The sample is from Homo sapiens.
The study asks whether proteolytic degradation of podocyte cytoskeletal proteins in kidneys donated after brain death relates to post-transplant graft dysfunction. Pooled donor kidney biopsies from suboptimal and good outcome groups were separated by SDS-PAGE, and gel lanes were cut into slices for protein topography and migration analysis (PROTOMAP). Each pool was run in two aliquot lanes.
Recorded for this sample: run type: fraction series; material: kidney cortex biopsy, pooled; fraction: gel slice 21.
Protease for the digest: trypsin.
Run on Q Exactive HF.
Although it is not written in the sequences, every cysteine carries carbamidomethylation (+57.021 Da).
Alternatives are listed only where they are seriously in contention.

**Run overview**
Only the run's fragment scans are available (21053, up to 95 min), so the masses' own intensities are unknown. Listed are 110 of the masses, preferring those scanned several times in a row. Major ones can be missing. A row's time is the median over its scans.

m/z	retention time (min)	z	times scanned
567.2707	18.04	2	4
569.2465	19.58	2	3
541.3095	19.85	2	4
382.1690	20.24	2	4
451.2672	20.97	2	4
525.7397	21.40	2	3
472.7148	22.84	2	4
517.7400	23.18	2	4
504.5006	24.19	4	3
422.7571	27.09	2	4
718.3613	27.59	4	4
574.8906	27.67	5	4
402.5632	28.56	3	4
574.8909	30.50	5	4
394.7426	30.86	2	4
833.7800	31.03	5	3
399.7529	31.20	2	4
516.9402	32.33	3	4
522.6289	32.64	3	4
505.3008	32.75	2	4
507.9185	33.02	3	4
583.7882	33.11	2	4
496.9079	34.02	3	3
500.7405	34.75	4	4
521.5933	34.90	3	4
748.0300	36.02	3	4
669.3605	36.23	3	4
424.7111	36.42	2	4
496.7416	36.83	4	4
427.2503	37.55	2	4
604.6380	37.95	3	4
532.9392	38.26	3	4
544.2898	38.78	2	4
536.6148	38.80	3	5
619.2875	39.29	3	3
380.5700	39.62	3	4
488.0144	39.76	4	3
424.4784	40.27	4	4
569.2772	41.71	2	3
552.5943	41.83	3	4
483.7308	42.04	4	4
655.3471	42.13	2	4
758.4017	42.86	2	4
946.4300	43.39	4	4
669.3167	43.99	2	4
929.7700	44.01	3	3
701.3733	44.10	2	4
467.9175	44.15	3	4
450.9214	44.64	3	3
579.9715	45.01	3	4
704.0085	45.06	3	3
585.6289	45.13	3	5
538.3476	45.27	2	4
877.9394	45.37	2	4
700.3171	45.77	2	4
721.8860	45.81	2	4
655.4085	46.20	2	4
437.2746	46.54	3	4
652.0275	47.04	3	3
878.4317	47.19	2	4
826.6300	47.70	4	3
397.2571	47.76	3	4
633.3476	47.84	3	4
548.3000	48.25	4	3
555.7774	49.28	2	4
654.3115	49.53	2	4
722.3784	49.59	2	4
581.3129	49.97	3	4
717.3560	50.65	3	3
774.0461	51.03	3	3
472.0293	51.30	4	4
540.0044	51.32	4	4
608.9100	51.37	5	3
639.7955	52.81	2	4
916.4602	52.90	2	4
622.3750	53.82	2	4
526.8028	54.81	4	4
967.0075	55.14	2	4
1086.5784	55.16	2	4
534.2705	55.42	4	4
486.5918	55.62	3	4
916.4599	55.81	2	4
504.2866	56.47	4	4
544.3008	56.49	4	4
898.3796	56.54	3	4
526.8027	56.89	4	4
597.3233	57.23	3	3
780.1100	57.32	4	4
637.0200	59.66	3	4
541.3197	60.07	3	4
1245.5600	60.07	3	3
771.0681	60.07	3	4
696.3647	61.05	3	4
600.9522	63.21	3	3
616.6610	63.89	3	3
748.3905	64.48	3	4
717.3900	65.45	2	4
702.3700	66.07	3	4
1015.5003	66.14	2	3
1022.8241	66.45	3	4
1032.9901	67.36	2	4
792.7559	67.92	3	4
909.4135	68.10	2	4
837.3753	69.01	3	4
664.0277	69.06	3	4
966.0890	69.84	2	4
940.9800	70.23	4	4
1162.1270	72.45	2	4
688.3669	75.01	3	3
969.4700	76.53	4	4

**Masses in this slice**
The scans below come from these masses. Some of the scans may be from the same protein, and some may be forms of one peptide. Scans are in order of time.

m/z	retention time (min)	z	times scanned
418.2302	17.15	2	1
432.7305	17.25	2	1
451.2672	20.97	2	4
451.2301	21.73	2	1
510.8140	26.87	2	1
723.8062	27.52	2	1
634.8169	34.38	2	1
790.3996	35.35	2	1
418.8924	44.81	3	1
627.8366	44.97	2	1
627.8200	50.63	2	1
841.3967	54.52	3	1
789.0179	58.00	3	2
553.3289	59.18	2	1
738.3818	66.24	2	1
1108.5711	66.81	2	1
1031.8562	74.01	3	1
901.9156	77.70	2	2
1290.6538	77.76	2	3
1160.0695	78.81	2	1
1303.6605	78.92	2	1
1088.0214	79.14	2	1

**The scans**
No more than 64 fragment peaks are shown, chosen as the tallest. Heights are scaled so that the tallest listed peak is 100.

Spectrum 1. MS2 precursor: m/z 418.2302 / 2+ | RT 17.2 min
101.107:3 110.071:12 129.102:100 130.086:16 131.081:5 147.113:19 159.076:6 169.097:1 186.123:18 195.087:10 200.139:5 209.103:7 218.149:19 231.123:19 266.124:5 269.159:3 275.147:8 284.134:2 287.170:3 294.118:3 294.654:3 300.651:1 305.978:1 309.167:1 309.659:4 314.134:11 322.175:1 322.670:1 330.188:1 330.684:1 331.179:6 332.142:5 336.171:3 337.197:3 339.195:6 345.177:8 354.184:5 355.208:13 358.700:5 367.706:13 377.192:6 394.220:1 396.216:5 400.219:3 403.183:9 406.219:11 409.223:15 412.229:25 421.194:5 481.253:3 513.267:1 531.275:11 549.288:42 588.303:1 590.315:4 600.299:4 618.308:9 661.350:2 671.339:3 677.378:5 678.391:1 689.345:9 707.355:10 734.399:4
Fragment assignments: 147.113: y1, 218.149: y2, 355.208: y3, 412.229: y4, 549.288: y5, 275.147: y5 2+, 677.378: y6, 339.195: y6 2+, 734.399: y7, 367.706: y7 2+, 159.076: b2, 287.170: b3, 481.253: b5, 618.308: b6, 309.659: b6 2+, 689.345: b7, 345.177: b7 2+, 129.102: y1-H2O, 130.086: y1-NH3, 200.139: y2-H2O, 337.197: y3-H2O, 394.220: y4-H2O, 330.684: y6-NH3 2+, 269.159: b3-H2O, 406.219: b4-H2O, 600.299: b6-H2O, 300.651: b6-H2O 2+, 671.339: b7-H2O, 336.171: b7-H2O 2+, 131.081: a2, 590.315: a6, 661.350: a7, 409.223: precursor-H2O 2+, 186.123: GK internal, 195.087: HG internal, 209.103: HA internal, 266.124: GHA internal, 403.183: HGHA internal, 101.107: K immonium, 110.071: H immonium
Ranked matches:
* TGKHGHAK	0.99
Source protein: Eukaryotic translation initiation factor 5A-1 (EIF5A, P63241) (or a close relative)

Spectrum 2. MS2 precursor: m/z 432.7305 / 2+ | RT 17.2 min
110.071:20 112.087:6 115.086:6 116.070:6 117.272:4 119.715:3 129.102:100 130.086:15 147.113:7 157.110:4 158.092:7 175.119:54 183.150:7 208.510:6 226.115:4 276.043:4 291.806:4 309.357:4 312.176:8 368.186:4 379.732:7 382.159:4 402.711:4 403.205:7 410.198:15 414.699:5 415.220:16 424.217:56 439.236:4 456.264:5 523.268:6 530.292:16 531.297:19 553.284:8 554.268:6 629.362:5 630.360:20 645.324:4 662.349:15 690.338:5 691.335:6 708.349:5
Fragment assignments: 175.119: y1, 312.176: y2, 523.268: y4, 708.349: y6, 439.236: b4, 553.284: b5, 690.338: b6, 158.092: y1-NH3, 691.335: y6-NH3, 424.217: precursor-NH3 2+, 110.071: H immonium, 112.087: R-NH3 immonium
Ranked matches:
* RGQPNHR	0.98
Source protein: Gamma-glutamylaminecyclotransferase (GGACT, Q9BVM4)

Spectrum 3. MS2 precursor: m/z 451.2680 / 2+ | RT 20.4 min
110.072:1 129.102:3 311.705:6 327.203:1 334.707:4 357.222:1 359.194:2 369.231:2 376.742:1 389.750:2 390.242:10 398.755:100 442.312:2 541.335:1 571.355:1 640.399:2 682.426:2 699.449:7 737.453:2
Fragment assignments: none made
Ranked matches: unidentified

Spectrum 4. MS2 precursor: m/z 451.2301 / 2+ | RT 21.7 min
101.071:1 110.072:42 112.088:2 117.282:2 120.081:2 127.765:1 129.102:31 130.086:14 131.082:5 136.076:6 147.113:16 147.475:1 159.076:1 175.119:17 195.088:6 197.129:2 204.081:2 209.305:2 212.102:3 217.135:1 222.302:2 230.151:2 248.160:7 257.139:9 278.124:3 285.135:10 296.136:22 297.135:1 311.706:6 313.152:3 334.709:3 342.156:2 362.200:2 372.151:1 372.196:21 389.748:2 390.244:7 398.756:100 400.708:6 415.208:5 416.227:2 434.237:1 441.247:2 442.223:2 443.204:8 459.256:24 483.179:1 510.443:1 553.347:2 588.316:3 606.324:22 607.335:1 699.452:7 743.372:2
Fragment assignments: 147.113: y1, 248.160: y2, 362.200: y3, 459.256: y4, 606.324: y5, 372.196: y6 2+, 400.708: y7 2+, 159.076: b2, 296.136: b3, 443.204: b4, 129.102: y1-H2O, 130.086: y1-NH3, 230.151: y2-H2O, 441.247: y4-H2O, 588.316: y5-H2O, 278.124: b3-H2O, 131.082: a2, 415.208: a4, 442.223: precursor-H2O 2+, 195.088: GH internal, 212.102: PN internal, 257.139: HF-CO internal, 285.135: HF internal, 313.152: PNT internal, 342.156: GHF internal, 110.072: H immonium, 120.081: F immonium
Ranked matches:
* TGHFPNTK	0.99
Source protein: Transmembrane protein 223 (TMEM223, A0PJW6)

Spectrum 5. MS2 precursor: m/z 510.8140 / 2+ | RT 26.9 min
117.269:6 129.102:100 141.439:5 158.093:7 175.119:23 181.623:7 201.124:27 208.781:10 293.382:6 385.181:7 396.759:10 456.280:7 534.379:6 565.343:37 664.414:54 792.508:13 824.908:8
Fragment assignments: 175.119: y1, 565.343: y4, 664.414: y5, 792.508: y6, 396.759: y6 2+, 456.280: b4, 158.093: y1-NH3, 201.124: a2
Ranked matches:
* DLKVVYKR	0.99
Source protein: AP-1 complex subunit sigma-1A (AP1S1, P61966)

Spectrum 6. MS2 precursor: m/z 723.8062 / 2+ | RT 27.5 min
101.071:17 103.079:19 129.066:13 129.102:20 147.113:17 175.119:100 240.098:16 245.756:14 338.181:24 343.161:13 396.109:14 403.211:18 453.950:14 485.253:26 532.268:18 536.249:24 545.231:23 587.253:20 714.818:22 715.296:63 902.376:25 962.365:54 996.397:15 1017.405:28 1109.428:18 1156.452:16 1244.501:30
Fragment assignments: 175.119: y1, 338.181: y2, 485.253: y3, 902.376: y6, 1017.405: y7, 587.253: y8 2+, 545.231: b5, 962.365: b8, 1109.428: b9, 715.296: precursor-NH3 2+, 101.071: Q immonium
Ranked matches:
* SGERDCQEFYR	0.99
Source protein: Caspase recruitment domain-containing protein 19 (CARD19, Q96LW7)

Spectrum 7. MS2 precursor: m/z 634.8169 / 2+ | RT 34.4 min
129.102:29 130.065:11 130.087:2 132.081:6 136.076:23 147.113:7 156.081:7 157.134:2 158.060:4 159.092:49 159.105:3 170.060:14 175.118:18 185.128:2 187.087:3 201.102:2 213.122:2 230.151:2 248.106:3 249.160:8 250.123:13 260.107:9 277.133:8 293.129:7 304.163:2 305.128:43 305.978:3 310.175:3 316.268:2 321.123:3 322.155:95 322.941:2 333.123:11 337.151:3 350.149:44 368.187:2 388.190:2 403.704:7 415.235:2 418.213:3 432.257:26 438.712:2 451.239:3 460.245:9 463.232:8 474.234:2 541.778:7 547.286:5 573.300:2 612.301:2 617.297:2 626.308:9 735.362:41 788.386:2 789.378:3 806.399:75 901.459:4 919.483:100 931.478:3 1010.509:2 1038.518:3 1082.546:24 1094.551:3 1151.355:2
Fragment assignments: 175.118: y1, 304.163: y2, 432.257: y3, 547.286: y4, 735.362: y6, 368.187: y6 2+, 806.399: y7, 403.704: y7 2+, 919.483: y8, 460.245: y8 2+, 1082.546: y9, 541.778: y9 2+, 350.149: b2, 463.232: b3, 415.235: y3-NH3, 788.386: y7-H2O, 789.378: y7-NH3, 451.239: y8-H2O 2+, 474.234: b8-H2O 2+, 322.155: a2, 626.308: precursor-NH3 2+, 157.134: LA-CO internal, 185.128: LA internal, 136.076: Y immonium, 159.092: W immonium
Ranked matches:
* WYLATSDKER	0.99
Source protein: AP-1 complex subunit sigma-1A (AP1S1, P61966)

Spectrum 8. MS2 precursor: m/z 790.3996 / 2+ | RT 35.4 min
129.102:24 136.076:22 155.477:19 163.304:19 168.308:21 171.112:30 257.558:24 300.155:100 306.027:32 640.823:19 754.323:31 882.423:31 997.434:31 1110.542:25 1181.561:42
Fragment assignments: 754.323: y6, 882.423: y7, 997.434: y8, 1110.542: y9, 1181.561: y10, 640.823: y11 2+, 171.112: b2, 300.155: b3
Ranked matches:
* VAEVALDKGCSQFR	0.99
Source protein: Thialysine N-epsilon-acetyltransferase (SAT2, Q96F10)

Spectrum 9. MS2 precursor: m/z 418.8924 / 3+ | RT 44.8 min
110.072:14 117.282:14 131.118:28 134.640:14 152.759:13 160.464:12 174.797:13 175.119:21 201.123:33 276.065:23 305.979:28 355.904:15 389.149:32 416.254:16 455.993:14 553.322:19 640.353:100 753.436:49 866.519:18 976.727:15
Fragment assignments: 175.119: y1, 553.322: y4, 640.353: y5, 753.436: y6, 866.519: y7, 389.149: b3, 201.123: LS internal, 276.065: CD internal, 110.072: H immonium
Ranked matches:
* LCDLLSHLQR	0.99
Source protein: Caspase recruitment domain-containing protein 19 (CARD19, Q96LW7)

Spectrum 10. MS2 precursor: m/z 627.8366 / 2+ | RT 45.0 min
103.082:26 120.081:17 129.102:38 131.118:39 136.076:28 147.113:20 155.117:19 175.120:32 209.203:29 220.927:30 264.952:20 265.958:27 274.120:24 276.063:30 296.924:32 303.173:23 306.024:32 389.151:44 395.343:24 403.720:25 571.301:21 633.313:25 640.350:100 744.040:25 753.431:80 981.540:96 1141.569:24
The same neutral mass as scan 9, in a different charge state and at about the same time. Recurring here: that scan's b3, y1, y5 and y6.
Fragment assignments: 175.120: y1, 303.173: y2, 640.350: y5, 753.431: y6, 981.540: y8, 1141.569: y9, 571.301: y9 2+, 274.120: b2, 389.151: b3, 276.063: CD internal
Ranked matches:
* LCDLLSHLQR	0.99
Source protein: Caspase recruitment domain-containing protein 19 (CARD19, Q96LW7)

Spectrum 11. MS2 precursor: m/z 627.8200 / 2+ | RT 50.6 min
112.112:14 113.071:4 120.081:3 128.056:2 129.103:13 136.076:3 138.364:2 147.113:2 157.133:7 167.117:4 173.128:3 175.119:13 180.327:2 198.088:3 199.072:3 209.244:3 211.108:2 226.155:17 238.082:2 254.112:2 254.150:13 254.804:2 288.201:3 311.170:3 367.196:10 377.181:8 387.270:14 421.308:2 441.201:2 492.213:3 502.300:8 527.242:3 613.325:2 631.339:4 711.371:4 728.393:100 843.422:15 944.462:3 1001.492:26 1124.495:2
Fragment assignments: 175.119: y1, 288.201: y2, 387.270: y3, 502.300: y4, 631.339: y5, 728.393: y6, 843.422: y7, 944.462: y8, 1001.492: y9, 254.150: b2, 311.170: b3, 527.242: b5, 613.325: y5-H2O, 711.371: y6-NH3, 112.112: a1, 226.155: a2
Ranked matches:
* [+26.0157]-LNGTDPEDVIR	0.85
Source protein: Myosin regulatory light polypeptide 9 (MYL9, P24844) (or a close relative)

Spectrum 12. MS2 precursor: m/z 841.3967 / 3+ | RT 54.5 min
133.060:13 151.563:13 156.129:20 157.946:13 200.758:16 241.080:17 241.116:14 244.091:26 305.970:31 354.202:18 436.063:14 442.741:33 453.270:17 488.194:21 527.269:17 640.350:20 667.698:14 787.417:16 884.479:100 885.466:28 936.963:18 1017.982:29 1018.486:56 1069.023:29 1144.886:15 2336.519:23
Fragment assignments: 527.269: y5, 640.350: y6, 787.417: y7, 884.479: y8, 442.741: y8 2+, 1017.982: y17 2+, 488.194: b4, 241.080: b2-H2O, 244.091: DQ internal, 1018.486: y17 2+ isotope
Ranked matches:
* [+42.0106]-TDQTYCDRLVQDTPFLTGHGR	0.90
Source protein: Caspase recruitment domain-containing protein 19 (CARD19, Q96LW7)

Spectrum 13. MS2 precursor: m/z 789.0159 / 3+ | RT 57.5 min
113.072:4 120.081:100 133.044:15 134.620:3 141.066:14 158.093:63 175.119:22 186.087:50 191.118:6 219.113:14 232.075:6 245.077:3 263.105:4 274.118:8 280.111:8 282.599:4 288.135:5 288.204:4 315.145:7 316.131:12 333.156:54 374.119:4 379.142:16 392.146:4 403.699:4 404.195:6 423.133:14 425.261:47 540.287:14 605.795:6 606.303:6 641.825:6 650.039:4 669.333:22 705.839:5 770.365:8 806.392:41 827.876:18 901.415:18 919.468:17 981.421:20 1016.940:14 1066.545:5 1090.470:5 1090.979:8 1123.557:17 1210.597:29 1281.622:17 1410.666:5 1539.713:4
Fragment assignments: 175.119: y1, 288.204: y2, 425.261: y3, 540.287: y4, 669.333: y5, 806.392: y6, 403.699: y6 2+, 919.468: y7, 1066.545: y8, 1123.557: y9, 1210.597: y10, 605.795: y10 2+, 1281.622: y11, 1410.666: y12, 705.839: y12 2+, 1539.713: y13, 770.365: y13 2+, 827.876: y14 2+, 901.415: y15 2+, 981.421: y16 2+, 1016.940: y17 2+, 1090.470: y18 2+, 186.087: b2, 333.156: b3, 404.195: b4, 315.145: b3-H2O, 316.131: b3-NH3, 158.093: a2, 191.118: AF-CO internal, 219.113: AF internal, 232.075: AC internal, 245.077: DE internal, 263.105: FD internal, 374.119: DEE internal, 379.142: FAC internal, 392.146: FDE internal, 423.133: CFD internal, 120.081: F immonium, 133.044: C(cam) immonium, 1090.979: y18 2+ isotope
Ranked matches:
* NAFACFDEEASGFIHEDHLR	0.99
Source protein: Myosin regulatory light polypeptide 9 (MYL9, P24844)

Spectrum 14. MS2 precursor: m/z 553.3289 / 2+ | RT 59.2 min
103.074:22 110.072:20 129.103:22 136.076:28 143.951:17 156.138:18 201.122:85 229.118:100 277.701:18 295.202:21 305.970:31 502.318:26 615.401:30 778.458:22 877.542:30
Fragment assignments: 502.318: y4, 615.401: y5, 778.458: y6, 877.542: y7, 229.118: b2, 201.122: a2, 136.076: Y immonium
Ranked matches:
* VEVYLLELK	0.99
Source protein: Ubiquitin carboxyl-terminal hydrolase 4 (USP4, Q13107)

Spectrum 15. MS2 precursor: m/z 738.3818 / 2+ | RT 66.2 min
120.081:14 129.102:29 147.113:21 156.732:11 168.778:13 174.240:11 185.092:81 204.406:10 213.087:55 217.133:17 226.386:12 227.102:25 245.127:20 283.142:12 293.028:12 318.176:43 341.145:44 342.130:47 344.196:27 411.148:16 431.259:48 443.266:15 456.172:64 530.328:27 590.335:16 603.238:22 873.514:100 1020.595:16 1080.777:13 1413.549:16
Fragment assignments: 147.113: y1, 318.176: y3, 431.259: y4, 530.328: y5, 873.514: y8, 1020.595: y9, 213.087: b2, 342.130: b3, 456.172: b4, 603.238: b5, 129.102: y1-H2O, 185.092: a2, 217.133: FP-CO internal, 227.102: PE internal, 245.127: FP internal, 341.145: PEN internal, 344.196: PFV internal, 443.266: PFVV internal, 120.081: F immonium
Ranked matches:
* DPENFPFVVLGNK	0.99
Source protein: Ras-related protein Rab-7a (RAB7A, P51149)

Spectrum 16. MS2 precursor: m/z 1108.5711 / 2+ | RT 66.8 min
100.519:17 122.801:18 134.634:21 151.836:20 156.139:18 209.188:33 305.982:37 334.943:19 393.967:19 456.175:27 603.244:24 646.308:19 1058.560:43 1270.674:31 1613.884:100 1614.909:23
Compared with scan 15, the neutral mass is about 740.38 Da heavier. Shared peaks include scan 15's b4 and b5. Moved by the same mass: that scan's y3 to 1058.560 (y9 here), y8 to 1613.884 (y14 here).
Fragment assignments: 646.308: y5, 1058.560: y9, 1613.884: y14, 456.175: b4, 603.244: b5
Ranked matches:
* DPENFPFVVLGNKIDLENR	0.60
Source protein: Ras-related protein Rab-7a (RAB7A, P51149), if the peptide is right

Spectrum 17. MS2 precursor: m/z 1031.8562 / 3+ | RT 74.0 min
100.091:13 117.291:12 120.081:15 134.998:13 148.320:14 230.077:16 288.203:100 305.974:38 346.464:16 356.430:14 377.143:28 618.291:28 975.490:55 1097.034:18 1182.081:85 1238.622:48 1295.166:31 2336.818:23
Fragment assignments: 288.203: y2, 975.490: y17 2+, 1097.034: y19 2+, 1182.081: y21 2+, 1238.622: y22 2+, 1295.166: y23 2+, 230.077: b2, 377.143: b3, 618.291: b5, 120.081: F immonium
Ranked matches:
* NDFQLIGIQDGYLSLLQDSGEVREDLR	0.90
Source protein: Eukaryotic translation initiation factor 5A-1 (EIF5A, P63241)

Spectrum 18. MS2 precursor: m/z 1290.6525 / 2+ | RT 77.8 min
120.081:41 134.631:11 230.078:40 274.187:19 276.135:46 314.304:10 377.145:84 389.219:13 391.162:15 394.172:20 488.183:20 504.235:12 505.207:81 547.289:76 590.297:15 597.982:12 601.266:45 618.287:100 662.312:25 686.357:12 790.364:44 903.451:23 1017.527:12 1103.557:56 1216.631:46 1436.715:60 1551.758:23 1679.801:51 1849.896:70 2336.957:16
Relative to scan 17, this peptide measures about 513.26 Da lighter. Recurring here: scan 17's b2, b3 and b5.
Fragment assignments: 274.187: y2, 547.289: y5, 662.312: y6, 790.364: y7, 903.451: y8, 1103.557: y10, 1216.631: y11, 1436.715: y13, 1551.758: y14, 1679.801: y15, 1849.896: y17, 230.078: b2, 377.145: b3, 505.207: b4, 618.287: b5, 488.183: b4-NH3, 601.266: b5-NH3, 276.135: FQ internal, 389.219: FQL internal, 391.162: DFQ internal, 120.081: F immonium
Ranked matches:
* NDFQLIGIQDGYLSLLQDSGEVR	0.99
Source protein: Eukaryotic translation initiation factor 5A-1 (EIF5A, P63241)

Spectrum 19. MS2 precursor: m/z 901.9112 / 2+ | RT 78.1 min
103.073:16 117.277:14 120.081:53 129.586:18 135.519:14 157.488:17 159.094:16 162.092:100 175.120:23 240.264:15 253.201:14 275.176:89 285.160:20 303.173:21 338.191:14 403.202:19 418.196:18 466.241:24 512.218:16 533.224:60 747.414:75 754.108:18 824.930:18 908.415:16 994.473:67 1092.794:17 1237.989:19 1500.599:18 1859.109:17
Fragment assignments: 175.120: y1, 466.241: y3, 747.414: y6, 994.473: y8, 303.173: b2, 418.196: b3, 533.224: b4, 285.160: b2-H2O, 162.092: a1, 275.176: a2, 120.081: F immonium
Ranked matches:
* [+42.0106]-FLDDFESCPALYQR	0.90
Source protein: Gamma-glutamylaminecyclotransferase (GGACT, Q9BVM4)

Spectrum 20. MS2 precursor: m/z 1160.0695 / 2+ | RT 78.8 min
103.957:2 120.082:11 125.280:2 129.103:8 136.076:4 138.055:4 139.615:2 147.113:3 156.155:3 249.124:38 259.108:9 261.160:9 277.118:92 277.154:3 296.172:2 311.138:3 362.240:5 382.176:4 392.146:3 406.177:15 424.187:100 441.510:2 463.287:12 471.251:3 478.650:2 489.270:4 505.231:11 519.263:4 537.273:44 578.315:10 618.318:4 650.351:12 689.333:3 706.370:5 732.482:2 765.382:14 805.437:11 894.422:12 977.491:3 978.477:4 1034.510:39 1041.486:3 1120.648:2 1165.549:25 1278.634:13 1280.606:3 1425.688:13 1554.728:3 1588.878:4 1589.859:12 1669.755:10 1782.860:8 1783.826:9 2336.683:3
Fragment assignments: 147.113: y1, 362.240: y3, 463.287: y4, 578.315: y5, 706.370: y6, 805.437: y7, 977.491: y9, 1034.510: y10, 1165.549: y11, 1278.634: y12, 1425.688: y13, 1554.728: y14, 1669.755: y15, 1782.860: y16, 277.118: b2, 424.187: b3, 537.273: b4, 650.351: b5, 765.382: b6, 894.422: b7, 1041.486: b8, 129.103: y1-H2O, 259.108: b2-H2O, 406.177: b3-H2O, 519.263: b4-H2O, 249.124: a2, 261.160: FI internal, 311.138: YF internal, 392.146: DEF internal, 489.270: FILD internal, 505.231: LDEF internal, 120.082: F immonium, 136.076: Y immonium
Ranked matches:
* [+42.0106]-AYFILDEFLMGGDVQDTSKK	0.90
Source protein: AP-1 complex subunit sigma-1A (AP1S1, P61966)

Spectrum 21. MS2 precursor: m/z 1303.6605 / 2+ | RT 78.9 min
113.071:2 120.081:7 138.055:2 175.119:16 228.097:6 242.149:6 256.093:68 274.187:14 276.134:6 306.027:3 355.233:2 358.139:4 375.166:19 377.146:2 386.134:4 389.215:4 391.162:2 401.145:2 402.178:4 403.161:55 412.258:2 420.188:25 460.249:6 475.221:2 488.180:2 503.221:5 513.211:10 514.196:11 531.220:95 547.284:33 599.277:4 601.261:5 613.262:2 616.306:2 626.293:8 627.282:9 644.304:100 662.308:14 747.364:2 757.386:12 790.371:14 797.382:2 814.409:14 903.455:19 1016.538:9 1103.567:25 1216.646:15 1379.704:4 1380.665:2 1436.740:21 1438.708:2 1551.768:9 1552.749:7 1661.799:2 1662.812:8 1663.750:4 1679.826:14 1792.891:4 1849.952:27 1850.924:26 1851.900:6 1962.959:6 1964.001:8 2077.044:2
Against scan 18, the neutral mass is about 26.02 Da heavier. Recurring here: that scan's y6, y7, y8, y10, y11, y13, y14 and y15. Shifted by that mass: scan 18's b2 to 256.093, b3 to 403.161, b4 to 531.220, b5 to 644.304.
Fragment assignments: 175.119: y1, 274.187: y2, 460.249: y4, 547.284: y5, 662.308: y6, 790.371: y7, 903.455: y8, 1016.538: y9, 1103.567: y10, 1216.646: y11, 1379.704: y12, 1436.740: y13, 1551.768: y14, 1679.826: y15, 1792.891: y16, 256.093: b2, 403.161: b3, 531.220: b4, 644.304: b5, 757.386: b6, 814.409: b7, 1661.799: y15-H2O, 1662.812: y15-NH3, 386.134: b3-NH3, 513.211: b4-H2O, 514.196: b4-NH3, 626.293: b5-H2O, 627.282: b5-NH3, 797.382: b7-NH3, 113.071: a1, 228.097: a2, 375.166: a3, 503.221: a4, 616.306: a5, 242.149: QL internal, 276.134: FQ internal, 355.233: QLI internal, 389.215: FQL internal, 391.162: DFQ internal, 412.258: QLIG internal, 120.081: F immonium
Ranked matches:
* [+26.0157]-NDFQLIGIQDGYLSLLQDSGEVR	0.90
Source protein: Eukaryotic translation initiation factor 5A-1 (EIF5A, P63241)

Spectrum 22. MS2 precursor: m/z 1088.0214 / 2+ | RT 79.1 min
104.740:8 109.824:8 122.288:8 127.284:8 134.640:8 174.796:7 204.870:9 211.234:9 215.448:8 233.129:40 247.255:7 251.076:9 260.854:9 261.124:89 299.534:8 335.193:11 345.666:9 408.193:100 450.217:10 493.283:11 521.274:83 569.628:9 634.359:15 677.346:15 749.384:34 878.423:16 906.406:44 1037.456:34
Fragment assignments: 335.193: y3, 450.217: y4, 677.346: y6, 906.406: y9, 1037.456: y10, 261.124: b2, 408.193: b3, 521.274: b4, 634.359: b5, 749.384: b6, 878.423: b7, 233.129: a2, 493.283: a4
Ranked matches:
* [+26.0157]-AYFILDEFLMGGDVQDTSK	0.90
Source protein: AP-1 complex subunit sigma-1A (AP1S1, P61966)

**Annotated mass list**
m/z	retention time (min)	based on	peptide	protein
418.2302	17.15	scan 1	TGKHGHAK	EIF5A (or a close relative)
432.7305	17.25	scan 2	RGQPNHR	GGACT
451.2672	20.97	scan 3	unknown	-
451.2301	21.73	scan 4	TGHFPNTK	TMEM223
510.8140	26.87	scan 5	DLKVVYKR	AP1S1
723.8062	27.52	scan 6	SGERDCQEFYR	CARD19
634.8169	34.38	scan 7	WYLATSDKER	AP1S1
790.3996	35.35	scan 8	VAEVALDKGCSQFR	SAT2
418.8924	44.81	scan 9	LCDLLSHLQR	CARD19
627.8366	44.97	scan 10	LCDLLSHLQR	CARD19
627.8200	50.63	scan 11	[+26.0157]-LNGTDPEDVIR	MYL9 (or a close relative)
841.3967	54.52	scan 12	[+42.0106]-TDQTYCDRLVQDTPFLTGHGR	CARD19
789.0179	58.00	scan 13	NAFACFDEEASGFIHEDHLR	MYL9
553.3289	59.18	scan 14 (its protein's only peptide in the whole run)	VEVYLLELK	USP4 (rests on one peptide)
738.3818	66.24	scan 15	DPENFPFVVLGNK	RAB7A
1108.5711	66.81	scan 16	DPENFPFVVLGNKIDLENR (uncertain)	RAB7A, if the peptide is right
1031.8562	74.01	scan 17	NDFQLIGIQDGYLSLLQDSGEVREDLR	EIF5A
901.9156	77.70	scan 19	[+42.0106]-FLDDFESCPALYQR	GGACT
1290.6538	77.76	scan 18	NDFQLIGIQDGYLSLLQDSGEVR	EIF5A
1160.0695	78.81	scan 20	[+42.0106]-AYFILDEFLMGGDVQDTSKK	AP1S1
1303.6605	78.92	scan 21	[+26.0157]-NDFQLIGIQDGYLSLLQDSGEVR	EIF5A
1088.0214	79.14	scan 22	[+26.0157]-AYFILDEFLMGGDVQDTSK	AP1S1

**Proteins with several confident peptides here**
- Scans 1, 17, 18 and 21: 3 peptides of Eukaryotic translation initiation factor 5A-1 (EIF5A, P63241). These scans cover residues 48-55 and 87-113 of its 154 residues. 1 of the peptides could also come from a close relative.
- Scans 2 and 19: 2 peptides of Gamma-glutamylaminecyclotransferase (GGACT, Q9BVM4). These scans cover residues 12-18 and 77-90 of its 153 residues.
- Scans 5, 7, 20 and 22: 4 peptides of AP-1 complex subunit sigma-1A (AP1S1, P61966). These scans cover residues 19-28, 54-61 and 110-129 of its 158 residues.
- Scans 6, 9, 10 and 12: 3 peptides of Caspase recruitment domain-containing protein 19 (CARD19, Q96LW7). These scans cover residues 2-22 and 62-82 of its 228 residues.
- Scans 11 and 13: 2 peptides of Myosin regulatory light polypeptide 9 (MYL9, P24844). These scans cover residues 94-124 of its 172 residues. 1 of the peptides could also come from a close relative.